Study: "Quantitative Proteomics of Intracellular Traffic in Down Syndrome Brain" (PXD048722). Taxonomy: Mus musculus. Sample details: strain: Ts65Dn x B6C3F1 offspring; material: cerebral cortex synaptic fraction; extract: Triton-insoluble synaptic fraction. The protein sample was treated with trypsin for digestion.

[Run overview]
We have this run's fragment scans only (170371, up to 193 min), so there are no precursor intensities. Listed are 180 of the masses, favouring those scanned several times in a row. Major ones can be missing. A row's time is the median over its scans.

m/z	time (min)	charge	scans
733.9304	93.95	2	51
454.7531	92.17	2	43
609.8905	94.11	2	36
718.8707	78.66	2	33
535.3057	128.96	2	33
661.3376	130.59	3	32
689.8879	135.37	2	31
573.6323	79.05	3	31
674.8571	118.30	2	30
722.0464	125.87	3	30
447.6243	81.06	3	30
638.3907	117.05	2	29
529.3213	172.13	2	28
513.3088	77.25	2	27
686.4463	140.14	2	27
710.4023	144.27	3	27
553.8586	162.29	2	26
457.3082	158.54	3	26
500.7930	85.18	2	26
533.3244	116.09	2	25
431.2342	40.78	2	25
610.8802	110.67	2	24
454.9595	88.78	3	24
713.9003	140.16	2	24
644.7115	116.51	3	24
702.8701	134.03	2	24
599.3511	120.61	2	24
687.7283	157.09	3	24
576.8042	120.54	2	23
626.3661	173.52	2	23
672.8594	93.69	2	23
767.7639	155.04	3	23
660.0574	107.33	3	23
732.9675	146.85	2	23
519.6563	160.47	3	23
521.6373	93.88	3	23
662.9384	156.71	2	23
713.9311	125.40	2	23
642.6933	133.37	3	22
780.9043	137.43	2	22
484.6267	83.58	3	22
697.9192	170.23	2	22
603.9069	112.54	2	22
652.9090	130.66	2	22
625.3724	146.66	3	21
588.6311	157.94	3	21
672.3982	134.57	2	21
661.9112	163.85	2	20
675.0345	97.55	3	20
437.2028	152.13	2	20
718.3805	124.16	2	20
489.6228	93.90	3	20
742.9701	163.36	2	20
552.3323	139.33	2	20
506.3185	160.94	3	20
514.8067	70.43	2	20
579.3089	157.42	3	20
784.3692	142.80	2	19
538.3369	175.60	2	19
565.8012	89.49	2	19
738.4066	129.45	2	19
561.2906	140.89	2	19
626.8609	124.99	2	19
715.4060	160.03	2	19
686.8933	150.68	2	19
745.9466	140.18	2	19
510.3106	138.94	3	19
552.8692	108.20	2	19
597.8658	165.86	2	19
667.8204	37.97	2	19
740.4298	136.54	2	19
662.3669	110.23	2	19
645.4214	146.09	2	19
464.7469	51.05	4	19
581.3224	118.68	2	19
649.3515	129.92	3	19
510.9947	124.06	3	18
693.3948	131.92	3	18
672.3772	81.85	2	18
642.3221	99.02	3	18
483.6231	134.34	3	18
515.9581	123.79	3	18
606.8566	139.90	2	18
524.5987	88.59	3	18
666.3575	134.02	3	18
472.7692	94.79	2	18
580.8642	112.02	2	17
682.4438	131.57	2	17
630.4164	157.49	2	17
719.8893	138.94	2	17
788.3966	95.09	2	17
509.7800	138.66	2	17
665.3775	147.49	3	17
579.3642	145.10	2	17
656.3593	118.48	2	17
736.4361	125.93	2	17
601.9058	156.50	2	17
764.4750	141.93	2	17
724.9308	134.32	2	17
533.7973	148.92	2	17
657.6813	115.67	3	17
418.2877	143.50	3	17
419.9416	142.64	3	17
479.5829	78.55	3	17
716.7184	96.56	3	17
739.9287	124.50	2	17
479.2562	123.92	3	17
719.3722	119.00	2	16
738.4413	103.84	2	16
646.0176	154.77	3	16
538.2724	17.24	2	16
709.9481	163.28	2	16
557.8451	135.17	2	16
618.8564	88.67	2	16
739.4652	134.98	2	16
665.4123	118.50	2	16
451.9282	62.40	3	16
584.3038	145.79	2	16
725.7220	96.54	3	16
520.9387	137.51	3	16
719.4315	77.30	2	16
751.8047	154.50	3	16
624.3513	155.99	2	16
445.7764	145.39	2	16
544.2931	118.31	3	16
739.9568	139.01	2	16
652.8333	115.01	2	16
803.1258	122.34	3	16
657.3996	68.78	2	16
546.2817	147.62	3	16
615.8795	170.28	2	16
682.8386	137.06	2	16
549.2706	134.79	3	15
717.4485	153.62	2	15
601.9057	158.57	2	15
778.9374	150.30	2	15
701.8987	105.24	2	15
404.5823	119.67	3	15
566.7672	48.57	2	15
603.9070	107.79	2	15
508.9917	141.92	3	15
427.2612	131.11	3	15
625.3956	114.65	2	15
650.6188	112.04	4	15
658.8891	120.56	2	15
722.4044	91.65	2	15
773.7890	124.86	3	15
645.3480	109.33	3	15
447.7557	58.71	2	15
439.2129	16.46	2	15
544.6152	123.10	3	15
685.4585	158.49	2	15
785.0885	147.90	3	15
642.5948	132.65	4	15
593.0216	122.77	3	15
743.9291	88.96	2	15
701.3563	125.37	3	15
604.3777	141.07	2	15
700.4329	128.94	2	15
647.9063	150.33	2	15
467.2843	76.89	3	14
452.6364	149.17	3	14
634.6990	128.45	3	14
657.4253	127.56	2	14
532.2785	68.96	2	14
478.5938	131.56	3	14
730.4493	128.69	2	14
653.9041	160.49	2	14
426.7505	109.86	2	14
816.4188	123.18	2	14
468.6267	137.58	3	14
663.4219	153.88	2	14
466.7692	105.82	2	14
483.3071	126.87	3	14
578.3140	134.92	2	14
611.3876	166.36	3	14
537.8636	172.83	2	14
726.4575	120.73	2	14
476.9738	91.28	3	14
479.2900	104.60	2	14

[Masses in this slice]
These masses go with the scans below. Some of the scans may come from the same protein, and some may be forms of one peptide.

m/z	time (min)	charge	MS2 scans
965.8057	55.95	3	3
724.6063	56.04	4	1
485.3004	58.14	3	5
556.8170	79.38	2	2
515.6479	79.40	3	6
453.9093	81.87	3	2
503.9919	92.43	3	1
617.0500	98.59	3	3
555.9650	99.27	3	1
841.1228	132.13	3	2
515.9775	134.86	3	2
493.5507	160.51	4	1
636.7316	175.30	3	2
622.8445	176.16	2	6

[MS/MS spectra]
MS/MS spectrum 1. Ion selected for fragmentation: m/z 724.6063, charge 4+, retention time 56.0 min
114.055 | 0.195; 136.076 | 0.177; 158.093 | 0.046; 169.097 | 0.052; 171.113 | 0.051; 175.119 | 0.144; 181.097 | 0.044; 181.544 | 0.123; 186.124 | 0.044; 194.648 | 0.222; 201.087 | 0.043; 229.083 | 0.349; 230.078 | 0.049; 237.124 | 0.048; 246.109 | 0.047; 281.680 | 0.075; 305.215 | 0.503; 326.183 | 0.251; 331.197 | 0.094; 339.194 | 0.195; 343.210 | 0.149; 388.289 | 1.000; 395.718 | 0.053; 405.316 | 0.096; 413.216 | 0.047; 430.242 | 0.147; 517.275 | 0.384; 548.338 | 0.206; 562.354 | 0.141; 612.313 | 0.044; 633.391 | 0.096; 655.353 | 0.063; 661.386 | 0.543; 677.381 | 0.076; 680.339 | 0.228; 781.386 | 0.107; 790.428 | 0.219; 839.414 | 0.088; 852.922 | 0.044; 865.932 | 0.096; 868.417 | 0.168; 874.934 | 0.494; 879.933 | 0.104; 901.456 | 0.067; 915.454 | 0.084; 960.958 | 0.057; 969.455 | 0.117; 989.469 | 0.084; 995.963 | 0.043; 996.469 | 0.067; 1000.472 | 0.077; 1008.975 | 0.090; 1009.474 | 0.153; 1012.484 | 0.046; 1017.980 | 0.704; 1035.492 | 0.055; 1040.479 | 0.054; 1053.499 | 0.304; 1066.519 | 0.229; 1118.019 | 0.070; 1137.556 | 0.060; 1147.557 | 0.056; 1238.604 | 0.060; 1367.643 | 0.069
Likeliest peptide: (+42.01)-ADK(+304.21)EAGGGDAGPRETAPTSTYSSPAR - 0.99
Source protein: Heat shock 70 kDa protein 12A (Hspa12a, Q8K0U4)
Fragment matches:
114.055 | 0.195 (b1); 136.076 | 0.177 (immonium Y); 158.093 | 0.046 (y1-NH3); 169.097 | 0.052 (int AP); 171.113 | 0.051 (unassigned); 175.119 | 0.144 (y1); 181.097 | 0.044 (unassigned); 181.544 | 0.123 (unassigned); 186.124 | 0.044 (unassigned); 194.648 | 0.222 (unassigned); 201.087 | 0.043 (a2); 229.083 | 0.349 (b2); 230.078 | 0.049 (int GGD); 237.124 | 0.048 (unassigned); 246.109 | 0.047 (unassigned); 281.680 | 0.075 (unassigned); 305.215 | 0.503 (cleaved tag); 326.183 | 0.251 (y3-NH3); 331.197 | 0.094 (b3++); 339.194 | 0.195 (unassigned); 343.210 | 0.149 (y3); 388.289 | 1.000 (unassigned); 395.718 | 0.053 (b4++); 405.316 | 0.096 (unassigned); 413.216 | 0.047 (y4-NH3); 430.242 | 0.147 (y4); 517.275 | 0.384 (y5); 548.338 | 0.206 (int DK(+304.21)); 562.354 | 0.141 (int K(+304.21)E); 612.313 | 0.044 (unassigned); 633.391 | 0.096 (a3); 655.353 | 0.063 (unassigned); 661.386 | 0.543 (b3); 677.381 | 0.076 (int DK(+304.21)E); 680.339 | 0.228 (y6); 781.386 | 0.107 (y7); 790.428 | 0.219 (b4); 839.414 | 0.088 (y16++); 852.922 | 0.044 (unassigned); 865.932 | 0.096 (y17-H2O++); 868.417 | 0.168 (y8); 874.934 | 0.494 (y17++); 879.933 | 0.104 (b15++); 901.456 | 0.067 (b6-NH3); 915.454 | 0.084 (b16++); 960.958 | 0.057 (y19++); 969.455 | 0.117 (unassigned); 989.469 | 0.084 (y20++); 995.963 | 0.043 (unassigned); 996.469 | 0.067 (unassigned); 1000.472 | 0.077 (unassigned); 1008.975 | 0.090 (y21-H2O++); 1009.474 | 0.153 (y21-NH3++); 1012.484 | 0.046 (unassigned); 1017.980 | 0.704 (y21++); 1035.492 | 0.055 (unassigned); 1040.479 | 0.054 (unassigned); 1053.499 | 0.304 (y22++); 1066.519 | 0.229 (y10); 1118.019 | 0.070 (y23++); 1137.556 | 0.060 (y11); 1147.557 | 0.056 (b9); 1238.604 | 0.060 (y12); 1367.643 | 0.069 (y13)

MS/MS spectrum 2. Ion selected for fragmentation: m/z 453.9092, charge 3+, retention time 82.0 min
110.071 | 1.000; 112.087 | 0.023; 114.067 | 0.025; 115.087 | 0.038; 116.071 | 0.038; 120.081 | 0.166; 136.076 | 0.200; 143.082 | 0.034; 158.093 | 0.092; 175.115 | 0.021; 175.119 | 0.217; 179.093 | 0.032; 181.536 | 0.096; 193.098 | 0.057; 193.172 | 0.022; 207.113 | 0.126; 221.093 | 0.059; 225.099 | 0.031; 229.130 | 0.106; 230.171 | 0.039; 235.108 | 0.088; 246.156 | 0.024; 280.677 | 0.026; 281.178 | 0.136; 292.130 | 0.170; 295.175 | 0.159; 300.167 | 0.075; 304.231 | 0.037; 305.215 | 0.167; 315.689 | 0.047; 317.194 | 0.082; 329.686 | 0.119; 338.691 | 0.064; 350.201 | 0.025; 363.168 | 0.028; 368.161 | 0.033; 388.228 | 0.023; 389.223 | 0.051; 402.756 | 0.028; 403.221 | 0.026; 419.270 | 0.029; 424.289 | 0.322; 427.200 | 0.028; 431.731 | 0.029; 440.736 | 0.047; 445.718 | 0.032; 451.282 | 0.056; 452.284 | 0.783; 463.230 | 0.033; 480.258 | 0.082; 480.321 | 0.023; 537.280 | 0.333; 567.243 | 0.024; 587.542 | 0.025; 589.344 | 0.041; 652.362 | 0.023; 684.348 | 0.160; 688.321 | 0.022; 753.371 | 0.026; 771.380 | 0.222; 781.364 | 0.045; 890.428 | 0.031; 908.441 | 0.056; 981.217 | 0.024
Likeliest peptide: (+304.21)-FHSFGYAAR - 0.99
Source protein: Heat shock 70 kDa protein 12A (Hspa12a, Q8K0U4)
Fragment matches:
110.071 | 1.000 (immonium H); 112.087 | 0.023 (immonium R-NH3); 114.067 | 0.025 (unassigned); 115.087 | 0.038 (int AA-CO); 116.071 | 0.038 (unassigned); 120.081 | 0.166 (immonium F); 136.076 | 0.200 (immonium Y); 143.082 | 0.034 (int AA); 158.093 | 0.092 (y1-NH3); 175.115 | 0.021 (unassigned); 175.119 | 0.217 (y1); 179.093 | 0.032 (unassigned); 181.536 | 0.096 (unassigned); 193.098 | 0.057 (int GY-CO); 193.172 | 0.022 (unassigned); 207.113 | 0.126 (int SF-CO); 221.093 | 0.059 (int GY); 225.099 | 0.031 (int HS); 229.130 | 0.106 (y2-NH3); 230.171 | 0.039 (unassigned); 235.108 | 0.088 (int SF); 246.156 | 0.024 (y2); 280.677 | 0.026 (unassigned); 281.178 | 0.136 (unassigned); 292.130 | 0.170 (int SFG); 295.175 | 0.159 (b2++); 300.167 | 0.075 (y3-NH3); 304.231 | 0.037 (unassigned); 305.215 | 0.167 (cleaved tag); 315.689 | 0.047 (unassigned); 317.194 | 0.082 (y3); 329.686 | 0.119 (b3-H2O++); 338.691 | 0.064 (b3++); 350.201 | 0.025 (unassigned); 363.168 | 0.028 (int GYAA); 368.161 | 0.033 (int FGY); 388.228 | 0.023 (unassigned); 389.223 | 0.051 (unassigned); 402.756 | 0.028 (unassigned); 403.221 | 0.026 (b4-H2O++); 419.270 | 0.029 (unassigned); 424.289 | 0.322 (a1); 427.200 | 0.028 (unassigned); 431.731 | 0.029 (b5-H2O++); 440.736 | 0.047 (b5++); 445.718 | 0.032 (y8-H2O++); 451.282 | 0.056 (unassigned); 452.284 | 0.783 (b1); 463.230 | 0.033 (y4-NH3); 480.258 | 0.082 (y4); 480.321 | 0.023 (unassigned); 537.280 | 0.333 (y5); 567.243 | 0.024 (unassigned); 587.542 | 0.025 (unassigned); 589.344 | 0.041 (b2); 652.362 | 0.023 (unassigned); 684.348 | 0.160 (y6); 688.321 | 0.022 (unassigned); 753.371 | 0.026 (y7-H2O); 771.380 | 0.222 (y7); 781.364 | 0.045 (unassigned); 890.428 | 0.031 (y8-H2O); 908.441 | 0.056 (y8); 981.217 | 0.024 (unassigned)

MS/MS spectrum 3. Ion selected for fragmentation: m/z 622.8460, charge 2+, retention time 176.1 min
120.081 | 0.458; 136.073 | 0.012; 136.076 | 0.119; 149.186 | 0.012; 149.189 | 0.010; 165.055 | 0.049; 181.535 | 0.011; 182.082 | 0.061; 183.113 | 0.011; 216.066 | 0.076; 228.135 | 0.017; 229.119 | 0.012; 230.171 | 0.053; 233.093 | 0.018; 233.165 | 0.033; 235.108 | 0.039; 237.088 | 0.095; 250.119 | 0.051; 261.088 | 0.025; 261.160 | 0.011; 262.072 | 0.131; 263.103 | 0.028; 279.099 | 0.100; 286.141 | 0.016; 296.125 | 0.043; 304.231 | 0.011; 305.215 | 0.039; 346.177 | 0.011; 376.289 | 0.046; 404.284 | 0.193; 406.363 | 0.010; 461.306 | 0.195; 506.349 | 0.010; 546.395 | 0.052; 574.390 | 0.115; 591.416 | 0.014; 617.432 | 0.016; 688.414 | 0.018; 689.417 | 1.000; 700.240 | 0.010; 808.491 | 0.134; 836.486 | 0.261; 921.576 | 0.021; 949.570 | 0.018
Likeliest peptide: (+304.21)-VGIDFLNY - 0.99
Source protein: Heat shock 70 kDa protein 12A (Hspa12a, Q8K0U4)
Fragment matches:
120.081 | 0.458 (immonium F); 136.073 | 0.012 (unassigned); 136.076 | 0.119 (immonium Y); 149.186 | 0.012 (unassigned); 149.189 | 0.010 (unassigned); 165.055 | 0.049 (unassigned); 181.535 | 0.011 (unassigned); 182.082 | 0.061 (y1); 183.113 | 0.011 (unassigned); 216.066 | 0.076 (unassigned); 228.135 | 0.017 (int LN); 229.119 | 0.012 (int ID); 230.171 | 0.053 (unassigned); 233.093 | 0.018 (unassigned); 233.165 | 0.033 (int FL-CO); 235.108 | 0.039 (int DF-CO); 237.088 | 0.095 (unassigned); 250.119 | 0.051 (unassigned); 261.088 | 0.025 (unassigned); 261.160 | 0.011 (int FL); 262.072 | 0.131 (unassigned); 263.103 | 0.028 (int DF); 279.099 | 0.100 (y2-NH3); 286.141 | 0.016 (int GID); 296.125 | 0.043 (y2); 304.231 | 0.011 (unassigned); 305.215 | 0.039 (cleaved tag); 346.177 | 0.011 (unassigned); 376.289 | 0.046 (a1); 404.284 | 0.193 (b1); 406.363 | 0.010 (unassigned); 461.306 | 0.195 (b2); 506.349 | 0.010 (unassigned); 546.395 | 0.052 (a3); 574.390 | 0.115 (b3); 591.416 | 0.014 (unassigned); 617.432 | 0.016 (unassigned); 688.414 | 0.018 (unassigned); 689.417 | 1.000 (b4); 700.240 | 0.010 (unassigned); 808.491 | 0.134 (a5); 836.486 | 0.261 (b5); 921.576 | 0.021 (a6); 949.570 | 0.018 (b6)

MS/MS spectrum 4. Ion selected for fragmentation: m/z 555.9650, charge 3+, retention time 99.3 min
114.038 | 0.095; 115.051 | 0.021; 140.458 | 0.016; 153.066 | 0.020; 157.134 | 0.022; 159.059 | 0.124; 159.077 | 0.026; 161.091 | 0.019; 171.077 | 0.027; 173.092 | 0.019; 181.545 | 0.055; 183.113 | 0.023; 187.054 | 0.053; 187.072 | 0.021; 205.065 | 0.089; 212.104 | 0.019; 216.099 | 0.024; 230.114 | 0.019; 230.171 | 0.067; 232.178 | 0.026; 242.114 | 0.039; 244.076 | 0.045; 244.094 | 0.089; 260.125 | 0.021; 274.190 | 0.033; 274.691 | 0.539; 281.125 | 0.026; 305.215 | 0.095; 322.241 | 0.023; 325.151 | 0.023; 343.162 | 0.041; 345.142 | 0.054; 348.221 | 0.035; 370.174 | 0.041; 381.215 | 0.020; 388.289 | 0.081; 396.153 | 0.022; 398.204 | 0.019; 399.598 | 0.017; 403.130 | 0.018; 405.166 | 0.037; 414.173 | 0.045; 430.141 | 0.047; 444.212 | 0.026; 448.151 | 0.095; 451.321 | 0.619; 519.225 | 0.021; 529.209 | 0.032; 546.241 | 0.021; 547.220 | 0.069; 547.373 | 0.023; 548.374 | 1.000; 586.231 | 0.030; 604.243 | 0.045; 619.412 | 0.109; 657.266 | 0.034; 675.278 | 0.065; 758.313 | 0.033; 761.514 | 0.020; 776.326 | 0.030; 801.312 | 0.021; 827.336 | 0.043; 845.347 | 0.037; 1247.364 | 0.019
Likeliest peptide: CTGGEVGATSALAPK(+304.21) - 0.99
Source protein: Large ribosomal subunit protein uL11 (Rpl12, P35979)
Fragment matches:
114.038 | 0.095 (unassigned); 115.051 | 0.021 (int GG); 140.458 | 0.016 (unassigned); 153.066 | 0.020 (unassigned); 157.134 | 0.022 (unassigned); 159.059 | 0.124 (unassigned); 159.077 | 0.026 (int TG); 161.091 | 0.019 (unassigned); 171.077 | 0.027 (unassigned); 173.092 | 0.019 (int AT); 181.545 | 0.055 (unassigned); 183.113 | 0.023 (unassigned); 187.054 | 0.053 (b2-H2O); 187.072 | 0.021 (int GE); 205.065 | 0.089 (b2); 212.104 | 0.019 (int GAT-H2O); 216.099 | 0.024 (int TGG); 230.114 | 0.019 (int GAT); 230.171 | 0.067 (unassigned); 232.178 | 0.026 (unassigned); 242.114 | 0.039 (int ATS-H2O); 244.076 | 0.045 (b3-H2O); 244.094 | 0.089 (int GGE); 260.125 | 0.021 (int ATS); 274.190 | 0.033 (unassigned); 274.691 | 0.539 (y2++); 281.125 | 0.026 (unassigned); 305.215 | 0.095 (cleaved tag); 322.241 | 0.023 (unassigned); 325.151 | 0.023 (unassigned); 343.162 | 0.041 (int GGEV); 345.142 | 0.054 (int TGGE); 348.221 | 0.035 (unassigned); 370.174 | 0.041 (unassigned); 381.215 | 0.020 (unassigned); 388.289 | 0.081 (unassigned); 396.153 | 0.022 (unassigned); 398.204 | 0.019 (unassigned); 399.598 | 0.017 (unassigned); 403.130 | 0.018 (unassigned); 405.166 | 0.037 (unassigned); 414.173 | 0.045 (unassigned); 430.141 | 0.047 (b5-H2O); 444.212 | 0.026 (unassigned); 448.151 | 0.095 (b5); 451.321 | 0.619 (y1); 519.225 | 0.021 (a6); 529.209 | 0.032 (b6-H2O); 546.241 | 0.021 (unassigned); 547.220 | 0.069 (b6); 547.373 | 0.023 (unassigned); 548.374 | 1.000 (y2); 586.231 | 0.030 (b7-H2O); 604.243 | 0.045 (b7); 619.412 | 0.109 (y3); 657.266 | 0.034 (b8-H2O); 675.278 | 0.065 (b8); 758.313 | 0.033 (b9-H2O); 761.514 | 0.020 (unassigned); 776.326 | 0.030 (b9); 801.312 | 0.021 (unassigned); 827.336 | 0.043 (unassigned); 845.347 | 0.037 (b10-H2O); 1247.364 | 0.019 (unassigned)

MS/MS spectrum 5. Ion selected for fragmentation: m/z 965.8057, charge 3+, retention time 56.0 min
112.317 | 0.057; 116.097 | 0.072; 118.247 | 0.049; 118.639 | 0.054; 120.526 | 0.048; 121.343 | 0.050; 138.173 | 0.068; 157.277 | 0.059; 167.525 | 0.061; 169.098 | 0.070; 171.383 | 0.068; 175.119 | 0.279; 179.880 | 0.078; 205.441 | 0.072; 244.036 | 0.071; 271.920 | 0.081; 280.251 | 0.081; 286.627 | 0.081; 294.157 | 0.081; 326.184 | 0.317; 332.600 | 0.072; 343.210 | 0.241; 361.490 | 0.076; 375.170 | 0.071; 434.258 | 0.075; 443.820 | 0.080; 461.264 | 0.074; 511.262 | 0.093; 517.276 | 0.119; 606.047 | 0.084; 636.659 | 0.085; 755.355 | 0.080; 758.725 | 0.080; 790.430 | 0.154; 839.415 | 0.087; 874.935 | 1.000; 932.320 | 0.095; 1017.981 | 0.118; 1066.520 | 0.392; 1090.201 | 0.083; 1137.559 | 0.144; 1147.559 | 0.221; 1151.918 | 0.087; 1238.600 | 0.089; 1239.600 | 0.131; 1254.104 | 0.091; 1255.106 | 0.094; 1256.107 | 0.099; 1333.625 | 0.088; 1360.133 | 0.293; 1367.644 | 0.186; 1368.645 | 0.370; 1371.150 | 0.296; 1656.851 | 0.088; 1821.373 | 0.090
The same neutral mass as scan 1, in a different charge state and at about the same time. The peaks in common include that scan's y5, y10, y11, y12, y13, y16++, y17++ and y21++.
Likeliest peptide: (+42.01)-ADK(+304.21)EAGGGDAGPRETAPTSTYSSPAR - 0.90
Source protein: Heat shock 70 kDa protein 12A (Hspa12a, Q8K0U4)
Fragment matches:
112.317 | 0.057 (unassigned); 116.097 | 0.072 (unassigned); 118.247 | 0.049 (unassigned); 118.639 | 0.054 (unassigned); 120.526 | 0.048 (unassigned); 121.343 | 0.050 (unassigned); 138.173 | 0.068 (unassigned); 157.277 | 0.059 (unassigned); 167.525 | 0.061 (unassigned); 169.098 | 0.070 (int AP); 171.383 | 0.068 (unassigned); 175.119 | 0.279 (y1); 179.880 | 0.078 (unassigned); 205.441 | 0.072 (unassigned); 244.036 | 0.071 (unassigned); 271.920 | 0.081 (unassigned); 280.251 | 0.081 (unassigned); 286.627 | 0.081 (unassigned); 294.157 | 0.081 (unassigned); 326.184 | 0.317 (y3-NH3); 332.600 | 0.072 (unassigned); 343.210 | 0.241 (y3); 361.490 | 0.076 (unassigned); 375.170 | 0.071 (unassigned); 434.258 | 0.075 (unassigned); 443.820 | 0.080 (unassigned); 461.264 | 0.074 (unassigned); 511.262 | 0.093 (unassigned); 517.276 | 0.119 (y5); 606.047 | 0.084 (unassigned); 636.659 | 0.085 (unassigned); 755.355 | 0.080 (unassigned); 758.725 | 0.080 (unassigned); 790.430 | 0.154 (b4); 839.415 | 0.087 (y16++); 874.935 | 1.000 (y17++); 932.320 | 0.095 (unassigned); 1017.981 | 0.118 (y21++); 1066.520 | 0.392 (y10); 1090.201 | 0.083 (unassigned); 1137.559 | 0.144 (y11); 1147.559 | 0.221 (b9); 1151.918 | 0.087 (unassigned); 1238.600 | 0.089 (y12); 1239.600 | 0.131 (y12 isotope); 1254.104 | 0.091 (unassigned); 1255.106 | 0.094 (unassigned); 1256.107 | 0.099 (unassigned); 1333.625 | 0.088 (unassigned); 1360.133 | 0.293 (unassigned); 1367.644 | 0.186 (y13); 1368.645 | 0.370 (unassigned); 1371.150 | 0.296 (unassigned); 1656.851 | 0.088 (unassigned); 1821.373 | 0.090 (unassigned)

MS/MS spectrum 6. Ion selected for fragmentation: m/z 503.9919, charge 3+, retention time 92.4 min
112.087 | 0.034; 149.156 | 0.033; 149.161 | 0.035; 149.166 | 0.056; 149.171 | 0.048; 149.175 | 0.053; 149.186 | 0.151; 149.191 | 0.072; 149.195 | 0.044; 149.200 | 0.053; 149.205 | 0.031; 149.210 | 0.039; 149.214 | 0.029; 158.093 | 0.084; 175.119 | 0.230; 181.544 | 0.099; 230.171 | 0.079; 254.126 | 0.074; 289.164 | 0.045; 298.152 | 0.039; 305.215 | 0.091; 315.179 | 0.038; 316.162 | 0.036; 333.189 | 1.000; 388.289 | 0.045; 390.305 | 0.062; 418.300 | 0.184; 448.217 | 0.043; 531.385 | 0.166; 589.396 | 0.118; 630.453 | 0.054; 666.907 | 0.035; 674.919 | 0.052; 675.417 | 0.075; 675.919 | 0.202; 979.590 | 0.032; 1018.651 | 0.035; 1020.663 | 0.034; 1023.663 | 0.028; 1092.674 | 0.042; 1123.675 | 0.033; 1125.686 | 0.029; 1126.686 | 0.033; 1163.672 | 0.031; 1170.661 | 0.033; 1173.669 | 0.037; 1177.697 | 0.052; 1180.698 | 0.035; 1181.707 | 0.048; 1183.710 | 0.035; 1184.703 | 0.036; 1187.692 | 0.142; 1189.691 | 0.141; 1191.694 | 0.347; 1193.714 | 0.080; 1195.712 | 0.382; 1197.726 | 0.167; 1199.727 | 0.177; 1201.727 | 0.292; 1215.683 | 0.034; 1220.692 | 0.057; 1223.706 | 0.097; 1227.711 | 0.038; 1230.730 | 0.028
Likeliest peptide: (+304.21)-LLVK(+304.21)DGTR - 0.99
Source protein: Heat shock 70 kDa protein 12A (Hspa12a, Q8K0U4)
Fragment matches:
112.087 | 0.034 (immonium R-NH3); 149.156 | 0.033 (unassigned); 149.161 | 0.035 (unassigned); 149.166 | 0.056 (unassigned); 149.171 | 0.048 (unassigned); 149.175 | 0.053 (unassigned); 149.186 | 0.151 (unassigned); 149.191 | 0.072 (unassigned); 149.195 | 0.044 (unassigned); 149.200 | 0.053 (unassigned); 149.205 | 0.031 (unassigned); 149.210 | 0.039 (unassigned); 149.214 | 0.029 (unassigned); 158.093 | 0.084 (y1-NH3); 175.119 | 0.230 (y1); 181.544 | 0.099 (unassigned); 230.171 | 0.079 (unassigned); 254.126 | 0.074 (unassigned); 289.164 | 0.045 (unassigned); 298.152 | 0.039 (unassigned); 305.215 | 0.091 (cleaved tag); 315.179 | 0.038 (y3-H2O); 316.162 | 0.036 (y3-NH3); 333.189 | 1.000 (y3); 388.289 | 0.045 (unassigned); 390.305 | 0.062 (a1); 418.300 | 0.184 (b1); 448.217 | 0.043 (y4); 531.385 | 0.166 (b2); 589.396 | 0.118 (b5++); 630.453 | 0.054 (b3); 666.907 | 0.035 (unassigned); 674.919 | 0.052 (unassigned); 675.417 | 0.075 (unassigned); 675.919 | 0.202 (unassigned); 979.590 | 0.032 (y6); 1018.651 | 0.035 (unassigned); 1020.663 | 0.034 (unassigned); 1023.663 | 0.028 (unassigned); 1092.674 | 0.042 (y7); 1123.675 | 0.033 (unassigned); 1125.686 | 0.029 (unassigned); 1126.686 | 0.033 (unassigned); 1163.672 | 0.031 (unassigned); 1170.661 | 0.033 (unassigned); 1173.669 | 0.037 (unassigned); 1177.697 | 0.052 (unassigned); 1180.698 | 0.035 (unassigned); 1181.707 | 0.048 (unassigned); 1183.710 | 0.035 (unassigned); 1184.703 | 0.036 (unassigned); 1187.692 | 0.142 (unassigned); 1189.691 | 0.141 (unassigned); 1191.694 | 0.347 (unassigned); 1193.714 | 0.080 (unassigned); 1195.712 | 0.382 (unassigned); 1197.726 | 0.167 (unassigned); 1199.727 | 0.177 (unassigned); 1201.727 | 0.292 (unassigned); 1215.683 | 0.034 (unassigned); 1220.692 | 0.057 (unassigned); 1223.706 | 0.097 (unassigned); 1227.711 | 0.038 (unassigned); 1230.730 | 0.028 (unassigned)

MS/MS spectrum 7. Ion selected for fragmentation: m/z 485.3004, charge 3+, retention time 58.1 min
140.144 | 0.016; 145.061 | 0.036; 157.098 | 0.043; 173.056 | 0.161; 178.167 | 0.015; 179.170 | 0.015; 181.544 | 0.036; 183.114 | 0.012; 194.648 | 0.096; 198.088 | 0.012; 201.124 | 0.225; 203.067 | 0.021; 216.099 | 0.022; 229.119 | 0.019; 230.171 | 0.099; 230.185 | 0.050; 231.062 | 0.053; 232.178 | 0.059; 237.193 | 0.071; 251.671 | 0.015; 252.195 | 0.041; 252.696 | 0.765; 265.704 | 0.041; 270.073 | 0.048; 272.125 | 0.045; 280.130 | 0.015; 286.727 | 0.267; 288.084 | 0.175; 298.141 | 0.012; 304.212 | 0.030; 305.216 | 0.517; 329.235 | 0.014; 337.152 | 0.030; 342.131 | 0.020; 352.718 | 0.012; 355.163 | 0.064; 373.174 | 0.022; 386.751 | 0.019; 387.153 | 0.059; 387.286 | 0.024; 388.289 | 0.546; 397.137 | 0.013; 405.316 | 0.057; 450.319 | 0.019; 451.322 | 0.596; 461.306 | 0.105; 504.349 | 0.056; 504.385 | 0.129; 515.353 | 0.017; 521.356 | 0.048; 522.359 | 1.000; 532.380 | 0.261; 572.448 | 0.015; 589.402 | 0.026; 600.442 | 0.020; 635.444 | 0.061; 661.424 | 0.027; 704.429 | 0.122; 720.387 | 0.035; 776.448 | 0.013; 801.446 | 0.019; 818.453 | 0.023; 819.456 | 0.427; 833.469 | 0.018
Likeliest peptide: K(+304.21)VGDDIAK(+304.21) - 0.90
Source protein: Large ribosomal subunit protein uL11 (Rpl12, P35979)
Fragment matches:
140.144 | 0.016 (unassigned); 145.061 | 0.036 (unassigned); 157.098 | 0.043 (unassigned); 173.056 | 0.161 (unassigned); 178.167 | 0.015 (unassigned); 179.170 | 0.015 (unassigned); 181.544 | 0.036 (unassigned); 183.114 | 0.012 (unassigned); 194.648 | 0.096 (unassigned); 198.088 | 0.012 (unassigned); 201.124 | 0.225 (unassigned); 203.067 | 0.021 (unassigned); 216.099 | 0.022 (unassigned); 229.119 | 0.019 (unassigned); 230.171 | 0.099 (unassigned); 230.185 | 0.050 (unassigned); 231.062 | 0.053 (unassigned); 232.178 | 0.059 (unassigned); 237.193 | 0.071 (unassigned); 251.671 | 0.015 (unassigned); 252.195 | 0.041 (unassigned); 252.696 | 0.765 (unassigned); 265.704 | 0.041 (unassigned); 270.073 | 0.048 (unassigned); 272.125 | 0.045 (int VGD); 280.130 | 0.015 (unassigned); 286.727 | 0.267 (unassigned); 288.084 | 0.175 (int GDD); 298.141 | 0.012 (unassigned); 304.212 | 0.030 (unassigned); 305.216 | 0.517 (cleaved tag); 329.235 | 0.014 (unassigned); 337.152 | 0.030 (unassigned); 342.131 | 0.020 (unassigned); 352.718 | 0.012 (b4++); 355.163 | 0.064 (unassigned); 373.174 | 0.022 (unassigned); 386.751 | 0.019 (unassigned); 387.153 | 0.059 (int VGDD); 387.286 | 0.024 (unassigned); 388.289 | 0.546 (unassigned); 397.137 | 0.013 (unassigned); 405.316 | 0.057 (a1); 450.319 | 0.019 (unassigned); 451.322 | 0.596 (y1); 461.306 | 0.105 (unassigned); 504.349 | 0.056 (y2-H2O); 504.385 | 0.129 (a2); 515.353 | 0.017 (b2-NH3); 521.356 | 0.048 (unassigned); 522.359 | 1.000 (y2); 532.380 | 0.261 (b2); 572.448 | 0.015 (unassigned); 589.402 | 0.026 (b3); 600.442 | 0.020 (unassigned); 635.444 | 0.061 (y3); 661.424 | 0.027 (unassigned); 704.429 | 0.122 (b4); 720.387 | 0.035 (unassigned); 776.448 | 0.013 (unassigned); 801.446 | 0.019 (b5-H2O); 818.453 | 0.023 (unassigned); 819.456 | 0.427 (b5); 833.469 | 0.018 (unassigned)

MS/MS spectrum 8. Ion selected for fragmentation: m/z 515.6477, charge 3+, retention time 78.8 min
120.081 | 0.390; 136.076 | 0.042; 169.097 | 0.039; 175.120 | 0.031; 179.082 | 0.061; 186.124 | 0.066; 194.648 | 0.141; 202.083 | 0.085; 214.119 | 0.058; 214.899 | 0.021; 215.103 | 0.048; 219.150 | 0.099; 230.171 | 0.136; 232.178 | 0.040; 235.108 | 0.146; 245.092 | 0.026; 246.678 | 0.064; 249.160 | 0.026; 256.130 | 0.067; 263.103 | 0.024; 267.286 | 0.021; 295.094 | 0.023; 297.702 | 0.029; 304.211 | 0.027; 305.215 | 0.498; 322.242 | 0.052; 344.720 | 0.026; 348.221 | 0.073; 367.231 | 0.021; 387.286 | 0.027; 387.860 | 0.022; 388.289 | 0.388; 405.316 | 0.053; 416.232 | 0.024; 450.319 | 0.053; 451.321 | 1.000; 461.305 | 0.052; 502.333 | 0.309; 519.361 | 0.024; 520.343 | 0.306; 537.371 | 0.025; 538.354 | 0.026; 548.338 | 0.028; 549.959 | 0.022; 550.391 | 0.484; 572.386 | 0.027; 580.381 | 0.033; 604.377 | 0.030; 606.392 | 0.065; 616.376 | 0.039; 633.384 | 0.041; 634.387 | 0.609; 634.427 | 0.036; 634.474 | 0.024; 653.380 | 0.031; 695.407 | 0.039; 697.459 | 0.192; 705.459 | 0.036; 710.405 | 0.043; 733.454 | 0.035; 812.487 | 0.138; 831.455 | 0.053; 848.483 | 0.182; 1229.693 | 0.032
Likeliest peptide: K(+304.21)SNVDFVK(+304.21) - 0.85 / (+304.21)-KSNVDFVK(+304.21) - 0.05
The site of the modification is ambiguous.
Source protein: Heat shock 70 kDa protein 12A (Hspa12a, Q8K0U4)
Fragment matches, assuming the first:
120.081 | 0.390 (immonium F); 136.076 | 0.042 (unassigned); 169.097 | 0.039 (unassigned); 175.120 | 0.031 (unassigned); 179.082 | 0.061 (unassigned); 186.124 | 0.066 (int NV-CO); 194.648 | 0.141 (unassigned); 202.083 | 0.085 (int SN); 214.119 | 0.058 (int NV); 214.899 | 0.021 (unassigned); 215.103 | 0.048 (int VD); 219.150 | 0.099 (unassigned); 230.171 | 0.136 (unassigned); 232.178 | 0.040 (unassigned); 235.108 | 0.146 (int DF-CO); 245.092 | 0.026 (unassigned); 246.678 | 0.064 (unassigned); 249.160 | 0.026 (unassigned); 256.130 | 0.067 (unassigned); 263.103 | 0.024 (int DF); 267.286 | 0.021 (unassigned); 295.094 | 0.023 (unassigned); 297.702 | 0.029 (unassigned); 304.211 | 0.027 (unassigned); 305.215 | 0.498 (cleaved tag); 322.242 | 0.052 (unassigned); 344.720 | 0.026 (unassigned); 348.221 | 0.073 (unassigned); 367.231 | 0.021 (b4++); 387.286 | 0.027 (unassigned); 387.860 | 0.022 (unassigned); 388.289 | 0.388 (unassigned); 405.316 | 0.053 (a1); 416.232 | 0.024 (b5-NH3++); 450.319 | 0.053 (unassigned); 451.321 | 1.000 (y1); 461.305 | 0.052 (unassigned); 502.333 | 0.309 (b2-H2O); 519.361 | 0.024 (unassigned); 520.343 | 0.306 (b2); 537.371 | 0.025 (unassigned); 538.354 | 0.026 (unassigned); 548.338 | 0.028 (unassigned); 549.959 | 0.022 (unassigned); 550.391 | 0.484 (y2); 572.386 | 0.027 (unassigned); 580.381 | 0.033 (unassigned); 604.377 | 0.030 (unassigned); 606.392 | 0.065 (a3); 616.376 | 0.039 (b3-H2O); 633.384 | 0.041 (unassigned); 634.387 | 0.609 (b3); 634.427 | 0.036 (unassigned); 634.474 | 0.024 (unassigned); 653.380 | 0.031 (unassigned); 695.407 | 0.039 (unassigned); 697.459 | 0.192 (y3); 705.459 | 0.036 (a4); 710.405 | 0.043 (unassigned); 733.454 | 0.035 (b4); 812.487 | 0.138 (y4); 831.455 | 0.053 (b5-NH3); 848.483 | 0.182 (b5); 1229.693 | 0.032 (unassigned)

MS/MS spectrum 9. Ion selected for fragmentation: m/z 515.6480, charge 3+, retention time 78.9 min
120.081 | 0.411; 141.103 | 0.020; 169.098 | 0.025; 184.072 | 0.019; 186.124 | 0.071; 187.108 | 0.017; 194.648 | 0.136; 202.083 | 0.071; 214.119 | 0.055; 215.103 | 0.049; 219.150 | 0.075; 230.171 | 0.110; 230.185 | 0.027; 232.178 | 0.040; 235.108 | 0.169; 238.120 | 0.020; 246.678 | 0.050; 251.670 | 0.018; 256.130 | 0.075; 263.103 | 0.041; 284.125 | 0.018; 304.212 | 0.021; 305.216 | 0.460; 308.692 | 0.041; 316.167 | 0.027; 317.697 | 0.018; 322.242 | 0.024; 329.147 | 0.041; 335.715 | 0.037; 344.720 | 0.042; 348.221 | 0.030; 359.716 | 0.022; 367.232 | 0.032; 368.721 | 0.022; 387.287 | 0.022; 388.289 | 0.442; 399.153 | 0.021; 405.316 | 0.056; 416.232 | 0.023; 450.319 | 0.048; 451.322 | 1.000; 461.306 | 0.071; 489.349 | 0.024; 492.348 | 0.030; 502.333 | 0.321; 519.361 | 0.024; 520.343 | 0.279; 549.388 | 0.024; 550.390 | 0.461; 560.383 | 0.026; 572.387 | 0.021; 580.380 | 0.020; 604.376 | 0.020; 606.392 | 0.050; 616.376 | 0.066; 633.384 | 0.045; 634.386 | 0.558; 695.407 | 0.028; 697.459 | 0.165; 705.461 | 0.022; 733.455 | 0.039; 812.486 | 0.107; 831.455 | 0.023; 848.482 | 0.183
Same precursor as scan 8 and at about the same time. Recurring here: that scan's b3, b4, b4++, b5, y1, y2, y3 and y4.
Likeliest peptide: K(+304.21)SNVDFVK(+304.21) - 0.85 / (+304.21)-KSNVDFVK(+304.21) - 0.05
The site of the modification is ambiguous.
Source protein: Heat shock 70 kDa protein 12A (Hspa12a, Q8K0U4)
Fragment matches, assuming the first:
120.081 | 0.411 (immonium F); 141.103 | 0.020 (unassigned); 169.098 | 0.025 (unassigned); 184.072 | 0.019 (int SN-H2O); 186.124 | 0.071 (int NV-CO); 187.108 | 0.017 (int VD-CO); 194.648 | 0.136 (unassigned); 202.083 | 0.071 (int SN); 214.119 | 0.055 (int NV); 215.103 | 0.049 (int VD); 219.150 | 0.075 (unassigned); 230.171 | 0.110 (unassigned); 230.185 | 0.027 (unassigned); 232.178 | 0.040 (unassigned); 235.108 | 0.169 (int DF-CO); 238.120 | 0.020 (unassigned); 246.678 | 0.050 (unassigned); 251.670 | 0.018 (b2-H2O++); 256.130 | 0.075 (unassigned); 263.103 | 0.041 (int DF); 284.125 | 0.018 (unassigned); 304.212 | 0.021 (unassigned); 305.216 | 0.460 (cleaved tag); 308.692 | 0.041 (b3-H2O++); 316.167 | 0.027 (unassigned); 317.697 | 0.018 (b3++); 322.242 | 0.024 (unassigned); 329.147 | 0.041 (int NVD); 335.715 | 0.037 (unassigned); 344.720 | 0.042 (unassigned); 348.221 | 0.030 (unassigned); 359.716 | 0.022 (unassigned); 367.232 | 0.032 (b4++); 368.721 | 0.022 (unassigned); 387.287 | 0.022 (unassigned); 388.289 | 0.442 (unassigned); 399.153 | 0.021 (unassigned); 405.316 | 0.056 (a1); 416.232 | 0.023 (b5-NH3++); 450.319 | 0.048 (unassigned); 451.322 | 1.000 (y1); 461.306 | 0.071 (unassigned); 489.349 | 0.024 (unassigned); 492.348 | 0.030 (a2); 502.333 | 0.321 (b2-H2O); 519.361 | 0.024 (unassigned); 520.343 | 0.279 (b2); 549.388 | 0.024 (unassigned); 550.390 | 0.461 (y2); 560.383 | 0.026 (unassigned); 572.387 | 0.021 (unassigned); 580.380 | 0.020 (unassigned); 604.376 | 0.020 (unassigned); 606.392 | 0.050 (a3); 616.376 | 0.066 (b3-H2O); 633.384 | 0.045 (unassigned); 634.386 | 0.558 (b3); 695.407 | 0.028 (unassigned); 697.459 | 0.165 (y3); 705.461 | 0.022 (a4); 733.455 | 0.039 (b4); 812.486 | 0.107 (y4); 831.455 | 0.023 (b5-NH3); 848.482 | 0.183 (b5)

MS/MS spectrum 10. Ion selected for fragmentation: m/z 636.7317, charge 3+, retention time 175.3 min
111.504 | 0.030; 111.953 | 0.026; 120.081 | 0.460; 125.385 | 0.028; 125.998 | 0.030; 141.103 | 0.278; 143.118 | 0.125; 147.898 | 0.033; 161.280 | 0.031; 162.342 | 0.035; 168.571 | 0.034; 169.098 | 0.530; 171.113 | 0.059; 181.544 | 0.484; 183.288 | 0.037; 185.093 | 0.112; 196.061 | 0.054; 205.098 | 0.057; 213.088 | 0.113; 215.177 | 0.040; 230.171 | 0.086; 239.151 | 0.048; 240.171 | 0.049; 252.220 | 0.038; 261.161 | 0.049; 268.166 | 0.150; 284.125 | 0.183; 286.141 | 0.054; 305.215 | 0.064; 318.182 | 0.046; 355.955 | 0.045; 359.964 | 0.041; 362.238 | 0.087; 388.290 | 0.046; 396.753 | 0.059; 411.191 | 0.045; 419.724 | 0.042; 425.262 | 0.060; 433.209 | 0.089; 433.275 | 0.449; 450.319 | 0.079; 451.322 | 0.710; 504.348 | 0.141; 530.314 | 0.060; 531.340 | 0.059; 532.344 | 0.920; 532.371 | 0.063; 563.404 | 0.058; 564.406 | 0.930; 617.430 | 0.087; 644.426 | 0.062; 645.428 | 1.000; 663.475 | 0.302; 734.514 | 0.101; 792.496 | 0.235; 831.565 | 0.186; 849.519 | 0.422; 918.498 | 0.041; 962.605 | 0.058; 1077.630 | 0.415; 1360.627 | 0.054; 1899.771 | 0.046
Likeliest peptide: (+304.21)-GAVLFGLDPAVIK(+304.21) - 0.99
Source protein: Heat shock 70 kDa protein 12A (Hspa12a, Q8K0U4)
Fragment matches:
111.504 | 0.030 (unassigned); 111.953 | 0.026 (unassigned); 120.081 | 0.460 (immonium F); 125.385 | 0.028 (unassigned); 125.998 | 0.030 (unassigned); 141.103 | 0.278 (int PA-CO); 143.118 | 0.125 (int AV-CO); 147.898 | 0.033 (unassigned); 161.280 | 0.031 (unassigned); 162.342 | 0.035 (unassigned); 168.571 | 0.034 (unassigned); 169.098 | 0.530 (int PA); 171.113 | 0.059 (int AV); 181.544 | 0.484 (unassigned); 183.288 | 0.037 (unassigned); 185.093 | 0.112 (int DP-CO); 196.061 | 0.054 (unassigned); 205.098 | 0.057 (int FG); 213.088 | 0.113 (int DP); 215.177 | 0.040 (unassigned); 230.171 | 0.086 (unassigned); 239.151 | 0.048 (unassigned); 240.171 | 0.049 (unassigned); 252.220 | 0.038 (unassigned); 261.161 | 0.049 (int LF); 268.166 | 0.150 (int PAV); 284.125 | 0.183 (int DPA); 286.141 | 0.054 (int GLD); 305.215 | 0.064 (cleaved tag); 318.182 | 0.046 (int LFG); 355.955 | 0.045 (unassigned); 359.964 | 0.041 (unassigned); 362.238 | 0.087 (b1); 388.290 | 0.046 (unassigned); 396.753 | 0.059 (unassigned); 411.191 | 0.045 (unassigned); 419.724 | 0.042 (unassigned); 425.262 | 0.060 (unassigned); 433.209 | 0.089 (int FGLD); 433.275 | 0.449 (b2); 450.319 | 0.079 (unassigned); 451.322 | 0.710 (y1); 504.348 | 0.141 (a3); 530.314 | 0.060 (unassigned); 531.340 | 0.059 (unassigned); 532.344 | 0.920 (b3); 532.371 | 0.063 (unassigned); 563.404 | 0.058 (unassigned); 564.406 | 0.930 (y2); 617.430 | 0.087 (a4); 644.426 | 0.062 (unassigned); 645.428 | 1.000 (b4); 663.475 | 0.302 (y3); 734.514 | 0.101 (y4); 792.496 | 0.235 (b5); 831.565 | 0.186 (y5); 849.519 | 0.422 (b6); 918.498 | 0.041 (unassigned); 962.605 | 0.058 (b7); 1077.630 | 0.415 (b8); 1360.627 | 0.054 (unassigned); 1899.771 | 0.046 (unassigned)

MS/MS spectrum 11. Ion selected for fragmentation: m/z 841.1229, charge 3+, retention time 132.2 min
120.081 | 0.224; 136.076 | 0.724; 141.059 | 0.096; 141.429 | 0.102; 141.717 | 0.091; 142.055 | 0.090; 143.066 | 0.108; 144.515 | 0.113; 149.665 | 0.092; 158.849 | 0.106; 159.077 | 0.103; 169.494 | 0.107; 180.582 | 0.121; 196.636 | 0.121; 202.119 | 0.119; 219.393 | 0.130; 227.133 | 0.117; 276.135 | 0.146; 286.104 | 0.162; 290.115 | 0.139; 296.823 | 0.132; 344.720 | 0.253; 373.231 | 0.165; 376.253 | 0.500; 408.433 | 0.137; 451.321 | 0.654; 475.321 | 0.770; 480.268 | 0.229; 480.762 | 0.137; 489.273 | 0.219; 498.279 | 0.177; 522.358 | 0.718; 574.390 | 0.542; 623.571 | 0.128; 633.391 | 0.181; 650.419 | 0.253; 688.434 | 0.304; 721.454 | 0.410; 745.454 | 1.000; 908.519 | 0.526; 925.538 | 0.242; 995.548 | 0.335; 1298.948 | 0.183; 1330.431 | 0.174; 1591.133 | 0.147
Likeliest peptide: (+304.21)-AVVNGYSASDTVGAGFAQAK(+304.21) - 0.99
Source protein: Heat shock 70 kDa protein 12A (Hspa12a, Q8K0U4)
Fragment matches:
120.081 | 0.224 (immonium F); 136.076 | 0.724 (immonium Y); 141.059 | 0.096 (unassigned); 141.429 | 0.102 (unassigned); 141.717 | 0.091 (unassigned); 142.055 | 0.090 (unassigned); 143.066 | 0.108 (unassigned); 144.515 | 0.113 (unassigned); 149.665 | 0.092 (unassigned); 158.849 | 0.106 (unassigned); 159.077 | 0.103 (int SA); 169.494 | 0.107 (unassigned); 180.582 | 0.121 (unassigned); 196.636 | 0.121 (unassigned); 202.119 | 0.119 (unassigned); 219.393 | 0.130 (unassigned); 227.133 | 0.117 (unassigned); 276.135 | 0.146 (int AGF); 286.104 | 0.162 (unassigned); 290.115 | 0.139 (unassigned); 296.823 | 0.132 (unassigned); 344.720 | 0.253 (unassigned); 373.231 | 0.165 (unassigned); 376.253 | 0.500 (b1); 408.433 | 0.137 (unassigned); 451.321 | 0.654 (y1); 475.321 | 0.770 (b2); 480.268 | 0.229 (unassigned); 480.762 | 0.137 (unassigned); 489.273 | 0.219 (unassigned); 498.279 | 0.177 (unassigned); 522.358 | 0.718 (y2); 574.390 | 0.542 (b3); 623.571 | 0.128 (unassigned); 633.391 | 0.181 (y3-NH3); 650.419 | 0.253 (y3); 688.434 | 0.304 (b4); 721.454 | 0.410 (y4); 745.454 | 1.000 (b5); 908.519 | 0.526 (b6); 925.538 | 0.242 (y6); 995.548 | 0.335 (b7); 1298.948 | 0.183 (unassigned); 1330.431 | 0.174 (unassigned); 1591.133 | 0.147 (unassigned)

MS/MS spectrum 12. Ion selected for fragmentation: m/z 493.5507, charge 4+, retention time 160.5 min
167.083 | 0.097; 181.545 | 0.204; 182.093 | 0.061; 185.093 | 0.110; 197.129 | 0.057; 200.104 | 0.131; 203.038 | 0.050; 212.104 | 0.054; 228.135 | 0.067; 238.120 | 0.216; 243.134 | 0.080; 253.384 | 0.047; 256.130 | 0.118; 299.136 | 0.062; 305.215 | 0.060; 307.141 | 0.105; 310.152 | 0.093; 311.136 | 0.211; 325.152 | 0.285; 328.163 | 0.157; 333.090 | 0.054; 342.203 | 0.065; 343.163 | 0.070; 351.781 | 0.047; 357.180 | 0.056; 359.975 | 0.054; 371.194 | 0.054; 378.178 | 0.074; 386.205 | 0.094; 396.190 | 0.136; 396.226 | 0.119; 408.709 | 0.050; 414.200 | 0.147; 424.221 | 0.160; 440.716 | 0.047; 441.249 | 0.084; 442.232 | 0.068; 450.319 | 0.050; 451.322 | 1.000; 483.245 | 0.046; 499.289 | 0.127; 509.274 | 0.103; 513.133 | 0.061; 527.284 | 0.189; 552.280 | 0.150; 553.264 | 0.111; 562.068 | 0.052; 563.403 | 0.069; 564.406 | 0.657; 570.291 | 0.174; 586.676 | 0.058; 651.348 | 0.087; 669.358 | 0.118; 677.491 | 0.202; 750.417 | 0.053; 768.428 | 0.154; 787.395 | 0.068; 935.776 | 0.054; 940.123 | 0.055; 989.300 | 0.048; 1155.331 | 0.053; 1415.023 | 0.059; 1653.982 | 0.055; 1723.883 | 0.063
Likeliest peptide: QAQIEVVPSASALIIK(+304.21) - 0.99
Source protein: Large ribosomal subunit protein uL11 (Rpl12, P35979)
Fragment matches:
167.083 | 0.097 (int PS-H2O); 181.545 | 0.204 (unassigned); 182.093 | 0.061 (b2-H2O); 185.093 | 0.110 (int PS); 197.129 | 0.057 (int VP); 200.104 | 0.131 (b2); 203.038 | 0.050 (unassigned); 212.104 | 0.054 (unassigned); 228.135 | 0.067 (unassigned); 238.120 | 0.216 (int PSA-H2O); 243.134 | 0.080 (int IE); 253.384 | 0.047 (unassigned); 256.130 | 0.118 (int PSA); 299.136 | 0.062 (unassigned); 305.215 | 0.060 (cleaved tag); 307.141 | 0.105 (unassigned); 310.152 | 0.093 (b3-H2O); 311.136 | 0.211 (b3-NH3); 325.152 | 0.285 (unassigned); 328.163 | 0.157 (b3); 333.090 | 0.054 (unassigned); 342.203 | 0.065 (int IEV); 343.163 | 0.070 (int PSAS); 351.781 | 0.047 (unassigned); 357.180 | 0.056 (unassigned); 359.975 | 0.054 (unassigned); 371.194 | 0.054 (int QIE); 378.178 | 0.074 (unassigned); 386.205 | 0.094 (unassigned); 396.190 | 0.136 (unassigned); 396.226 | 0.119 (unassigned); 408.709 | 0.050 (unassigned); 414.200 | 0.147 (int PSASA); 424.221 | 0.160 (b4-NH3); 440.716 | 0.047 (unassigned); 441.249 | 0.084 (b4); 442.232 | 0.068 (int AQIE); 450.319 | 0.050 (unassigned); 451.322 | 1.000 (y1); 483.245 | 0.046 (unassigned); 499.289 | 0.127 (unassigned); 509.274 | 0.103 (unassigned); 513.133 | 0.061 (unassigned); 527.284 | 0.189 (int PSASAL); 552.280 | 0.150 (b5-H2O); 553.264 | 0.111 (b5-NH3); 562.068 | 0.052 (unassigned); 563.403 | 0.069 (unassigned); 564.406 | 0.657 (y2); 570.291 | 0.174 (b5); 586.676 | 0.058 (unassigned); 651.348 | 0.087 (b6-H2O); 669.358 | 0.118 (b6); 677.491 | 0.202 (y3); 750.417 | 0.053 (b7-H2O); 768.428 | 0.154 (b7); 787.395 | 0.068 (unassigned); 935.776 | 0.054 (unassigned); 940.123 | 0.055 (unassigned); 989.300 | 0.048 (unassigned); 1155.331 | 0.053 (unassigned); 1415.023 | 0.059 (unassigned); 1653.982 | 0.055 (unassigned); 1723.883 | 0.063 (unassigned)

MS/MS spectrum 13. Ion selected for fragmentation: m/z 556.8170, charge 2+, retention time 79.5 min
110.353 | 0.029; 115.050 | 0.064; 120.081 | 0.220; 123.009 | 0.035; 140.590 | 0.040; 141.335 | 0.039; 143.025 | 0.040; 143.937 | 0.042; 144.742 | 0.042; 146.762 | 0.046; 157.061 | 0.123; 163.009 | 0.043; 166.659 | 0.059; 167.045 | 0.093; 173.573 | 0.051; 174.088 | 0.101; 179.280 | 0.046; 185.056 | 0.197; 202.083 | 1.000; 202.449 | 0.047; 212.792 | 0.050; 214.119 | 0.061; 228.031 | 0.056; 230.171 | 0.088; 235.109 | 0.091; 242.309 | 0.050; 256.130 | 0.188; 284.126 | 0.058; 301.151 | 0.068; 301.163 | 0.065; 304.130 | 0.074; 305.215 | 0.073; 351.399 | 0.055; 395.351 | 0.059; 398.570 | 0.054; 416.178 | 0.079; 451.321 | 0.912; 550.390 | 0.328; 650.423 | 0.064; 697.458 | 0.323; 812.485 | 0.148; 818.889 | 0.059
Relative to scan 8, the neutral mass is about 432.30 Da lighter. Shared peaks include scan 8's y1, y2, y3 and y4. Moved by the same mass: scan 8's b3 to 202.083 (b2 here), b4 to 301.151 (b3 here), b5 to 416.178 (b4 here).
Likeliest peptide: SNVDFVK(+304.21) - 0.98
Source protein: Heat shock 70 kDa protein 12A (Hspa12a, Q8K0U4)
Fragment matches:
110.353 | 0.029 (unassigned); 115.050 | 0.064 (unassigned); 120.081 | 0.220 (immonium F); 123.009 | 0.035 (unassigned); 140.590 | 0.040 (unassigned); 141.335 | 0.039 (unassigned); 143.025 | 0.040 (unassigned); 143.937 | 0.042 (unassigned); 144.742 | 0.042 (unassigned); 146.762 | 0.046 (unassigned); 157.061 | 0.123 (unassigned); 163.009 | 0.043 (unassigned); 166.659 | 0.059 (unassigned); 167.045 | 0.093 (unassigned); 173.573 | 0.051 (unassigned); 174.088 | 0.101 (a2); 179.280 | 0.046 (unassigned); 185.056 | 0.197 (b2-NH3); 202.083 | 1.000 (b2); 202.449 | 0.047 (unassigned); 212.792 | 0.050 (unassigned); 214.119 | 0.061 (int NV); 228.031 | 0.056 (unassigned); 230.171 | 0.088 (unassigned); 235.109 | 0.091 (unassigned); 242.309 | 0.050 (unassigned); 256.130 | 0.188 (unassigned); 284.126 | 0.058 (b3-NH3); 301.151 | 0.068 (b3); 301.163 | 0.065 (unassigned); 304.130 | 0.074 (unassigned); 305.215 | 0.073 (cleaved tag); 351.399 | 0.055 (unassigned); 395.351 | 0.059 (unassigned); 398.570 | 0.054 (unassigned); 416.178 | 0.079 (b4); 451.321 | 0.912 (y1); 550.390 | 0.328 (y2); 650.423 | 0.064 (unassigned); 697.458 | 0.323 (y3); 812.485 | 0.148 (y4); 818.889 | 0.059 (unassigned)

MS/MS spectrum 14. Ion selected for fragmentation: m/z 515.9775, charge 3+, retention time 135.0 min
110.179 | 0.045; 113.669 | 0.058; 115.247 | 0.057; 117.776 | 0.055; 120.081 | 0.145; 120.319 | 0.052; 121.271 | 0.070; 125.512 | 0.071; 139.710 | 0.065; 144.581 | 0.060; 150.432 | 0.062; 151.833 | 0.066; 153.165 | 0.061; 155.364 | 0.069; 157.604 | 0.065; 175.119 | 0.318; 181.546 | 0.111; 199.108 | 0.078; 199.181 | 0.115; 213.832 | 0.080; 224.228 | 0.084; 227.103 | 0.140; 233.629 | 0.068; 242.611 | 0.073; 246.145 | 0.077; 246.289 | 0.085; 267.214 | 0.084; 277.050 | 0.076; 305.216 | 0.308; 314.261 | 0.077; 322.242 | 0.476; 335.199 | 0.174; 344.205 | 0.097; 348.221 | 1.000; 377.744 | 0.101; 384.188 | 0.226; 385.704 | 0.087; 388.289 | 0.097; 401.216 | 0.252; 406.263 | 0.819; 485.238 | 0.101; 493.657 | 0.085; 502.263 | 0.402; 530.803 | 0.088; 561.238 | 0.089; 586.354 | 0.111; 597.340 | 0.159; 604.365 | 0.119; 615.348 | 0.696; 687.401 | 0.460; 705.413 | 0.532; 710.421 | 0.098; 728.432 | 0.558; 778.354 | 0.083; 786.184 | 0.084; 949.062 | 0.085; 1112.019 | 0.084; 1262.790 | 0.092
Likeliest peptide: (+304.21)-TPTTILLTPER - 0.99
Source protein: Heat shock 70 kDa protein 12A (Hspa12a, Q8K0U4)
Fragment matches:
110.179 | 0.045 (unassigned); 113.669 | 0.058 (unassigned); 115.247 | 0.057 (unassigned); 117.776 | 0.055 (unassigned); 120.081 | 0.145 (unassigned); 120.319 | 0.052 (unassigned); 121.271 | 0.070 (unassigned); 125.512 | 0.071 (unassigned); 139.710 | 0.065 (unassigned); 144.581 | 0.060 (unassigned); 150.432 | 0.062 (unassigned); 151.833 | 0.066 (unassigned); 153.165 | 0.061 (unassigned); 155.364 | 0.069 (unassigned); 157.604 | 0.065 (unassigned); 175.119 | 0.318 (y1); 181.546 | 0.111 (unassigned); 199.108 | 0.078 (int PT); 199.181 | 0.115 (unassigned); 213.832 | 0.080 (unassigned); 224.228 | 0.084 (unassigned); 227.103 | 0.140 (int PE); 233.629 | 0.068 (unassigned); 242.611 | 0.073 (unassigned); 246.145 | 0.077 (unassigned); 246.289 | 0.085 (unassigned); 267.214 | 0.084 (unassigned); 277.050 | 0.076 (unassigned); 305.216 | 0.308 (cleaved tag); 314.261 | 0.077 (unassigned); 322.242 | 0.476 (unassigned); 335.199 | 0.174 (unassigned); 344.205 | 0.097 (unassigned); 348.221 | 1.000 (unassigned); 377.744 | 0.101 (unassigned); 384.188 | 0.226 (y3-NH3); 385.704 | 0.087 (unassigned); 388.289 | 0.097 (unassigned); 401.216 | 0.252 (y3); 406.263 | 0.819 (b1); 485.238 | 0.101 (y4-NH3); 493.657 | 0.085 (unassigned); 502.263 | 0.402 (y4); 530.803 | 0.088 (unassigned); 561.238 | 0.089 (unassigned); 586.354 | 0.111 (b3-H2O); 597.340 | 0.159 (y5-H2O); 604.365 | 0.119 (b3); 615.348 | 0.696 (y5); 687.401 | 0.460 (b4-H2O); 705.413 | 0.532 (b4); 710.421 | 0.098 (y6-H2O); 728.432 | 0.558 (y6); 778.354 | 0.083 (unassigned); 786.184 | 0.084 (unassigned); 949.062 | 0.085 (unassigned); 1112.019 | 0.084 (unassigned); 1262.790 | 0.092 (unassigned)

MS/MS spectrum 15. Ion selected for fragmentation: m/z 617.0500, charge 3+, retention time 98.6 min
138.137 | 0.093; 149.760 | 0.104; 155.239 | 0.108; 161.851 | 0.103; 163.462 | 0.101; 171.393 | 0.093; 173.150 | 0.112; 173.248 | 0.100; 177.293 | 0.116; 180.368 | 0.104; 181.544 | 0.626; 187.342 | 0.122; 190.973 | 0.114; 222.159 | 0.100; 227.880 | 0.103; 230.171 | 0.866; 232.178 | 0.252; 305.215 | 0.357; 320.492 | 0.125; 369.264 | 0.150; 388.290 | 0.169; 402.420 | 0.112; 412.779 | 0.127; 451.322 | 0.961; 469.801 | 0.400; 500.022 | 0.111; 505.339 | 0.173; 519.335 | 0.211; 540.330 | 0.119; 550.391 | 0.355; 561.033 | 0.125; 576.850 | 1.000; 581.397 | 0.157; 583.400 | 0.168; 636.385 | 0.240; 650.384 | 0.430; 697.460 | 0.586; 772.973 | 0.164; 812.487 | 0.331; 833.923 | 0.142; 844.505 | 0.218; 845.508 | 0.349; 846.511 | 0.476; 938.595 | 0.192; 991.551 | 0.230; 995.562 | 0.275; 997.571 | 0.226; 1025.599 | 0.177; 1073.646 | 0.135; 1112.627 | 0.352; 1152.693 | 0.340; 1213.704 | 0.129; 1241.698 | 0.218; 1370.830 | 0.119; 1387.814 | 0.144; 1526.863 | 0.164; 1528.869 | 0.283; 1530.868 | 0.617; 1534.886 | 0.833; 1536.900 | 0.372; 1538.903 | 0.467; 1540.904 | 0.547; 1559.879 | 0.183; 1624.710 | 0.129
Compared with scan 9, the neutral mass is about 304.21 Da heavier. Recurring here: scan 9's y1, y2, y3 and y4. Shifted by that mass, divided by the ion's charge: scan 9's b3 to 938.595, b3++ to 469.801, b4++ to 519.335, b5 to 1152.693.
Likeliest peptide: (+304.21)-K(+304.21)SNVDFVK(+304.21) - 0.99
Source protein: Heat shock 70 kDa protein 12A (Hspa12a, Q8K0U4)
Fragment matches:
138.137 | 0.093 (unassigned); 149.760 | 0.104 (unassigned); 155.239 | 0.108 (unassigned); 161.851 | 0.103 (unassigned); 163.462 | 0.101 (unassigned); 171.393 | 0.093 (unassigned); 173.150 | 0.112 (unassigned); 173.248 | 0.100 (unassigned); 177.293 | 0.116 (unassigned); 180.368 | 0.104 (unassigned); 181.544 | 0.626 (unassigned); 187.342 | 0.122 (unassigned); 190.973 | 0.114 (unassigned); 222.159 | 0.100 (unassigned); 227.880 | 0.103 (unassigned); 230.171 | 0.866 (unassigned); 232.178 | 0.252 (unassigned); 305.215 | 0.357 (cleaved tag); 320.492 | 0.125 (unassigned); 369.264 | 0.150 (b1++); 388.290 | 0.169 (unassigned); 402.420 | 0.112 (unassigned); 412.779 | 0.127 (b2++); 451.322 | 0.961 (y1); 469.801 | 0.400 (b3++); 500.022 | 0.111 (unassigned); 505.339 | 0.173 (unassigned); 519.335 | 0.211 (b4++); 540.330 | 0.119 (unassigned); 550.391 | 0.355 (y2); 561.033 | 0.125 (unassigned); 576.850 | 1.000 (b5++); 581.397 | 0.157 (unassigned); 583.400 | 0.168 (unassigned); 636.385 | 0.240 (unassigned); 650.384 | 0.430 (b6++); 697.460 | 0.586 (y3); 772.973 | 0.164 (unassigned); 812.487 | 0.331 (y4); 833.923 | 0.142 (unassigned); 844.505 | 0.218 (unassigned); 845.508 | 0.349 (unassigned); 846.511 | 0.476 (unassigned); 938.595 | 0.192 (b3); 991.551 | 0.230 (unassigned); 995.562 | 0.275 (unassigned); 997.571 | 0.226 (unassigned); 1025.599 | 0.177 (y6); 1073.646 | 0.135 (unassigned); 1112.627 | 0.352 (y7); 1152.693 | 0.340 (b5); 1213.704 | 0.129 (unassigned); 1241.698 | 0.218 (unassigned); 1370.830 | 0.119 (unassigned); 1387.814 | 0.144 (unassigned); 1526.863 | 0.164 (unassigned); 1528.869 | 0.283 (unassigned); 1530.868 | 0.617 (unassigned); 1534.886 | 0.833 (unassigned); 1536.900 | 0.372 (unassigned); 1538.903 | 0.467 (unassigned); 1540.904 | 0.547 (unassigned); 1559.879 | 0.183 (unassigned); 1624.710 | 0.129 (unassigned)

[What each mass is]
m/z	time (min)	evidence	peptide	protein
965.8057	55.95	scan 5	(+42.01)-ADK(+304.21)EAGGGDAGPRETAPTSTYSSPAR	Hspa12a
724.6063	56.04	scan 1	(+42.01)-ADK(+304.21)EAGGGDAGPRETAPTSTYSSPAR	Hspa12a
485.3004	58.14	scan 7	K(+304.21)VGDDIAK(+304.21)	Rpl12
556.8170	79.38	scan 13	SNVDFVK(+304.21)	Hspa12a
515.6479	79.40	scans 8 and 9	K(+304.21)SNVDFVK(+304.21) (site uncertain)	Hspa12a
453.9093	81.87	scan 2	(+304.21)-FHSFGYAAR	Hspa12a
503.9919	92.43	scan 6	(+304.21)-LLVK(+304.21)DGTR	Hspa12a
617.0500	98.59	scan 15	(+304.21)-K(+304.21)SNVDFVK(+304.21)	Hspa12a
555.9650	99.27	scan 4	CTGGEVGATSALAPK(+304.21)	Rpl12
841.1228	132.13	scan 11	(+304.21)-AVVNGYSASDTVGAGFAQAK(+304.21)	Hspa12a
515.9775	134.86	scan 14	(+304.21)-TPTTILLTPER	Hspa12a
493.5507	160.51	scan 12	QAQIEVVPSASALIIK(+304.21)	Rpl12
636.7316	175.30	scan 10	(+304.21)-GAVLFGLDPAVIK(+304.21)	Hspa12a
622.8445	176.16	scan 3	(+304.21)-VGIDFLNY	Hspa12a

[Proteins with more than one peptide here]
- Scans 1, 2, 3, 5, 6, 8, 9, 10, 11, 13, 14 and 15: 9 peptides of Heat shock 70 kDa protein 12A (Hspa12a, Q8K0U4). These scans cover residues 2-27, 99-109, 111-119, 261-280, 427-434, 517-529, 555-562 and 668-675 of its 675 residues.
- Scans 4, 7 and 12: 3 peptides of Large ribosomal subunit protein uL11 (Rpl12, P35979). These scans cover residues 17-31, 41-48 and 68-83 of its 165 residues.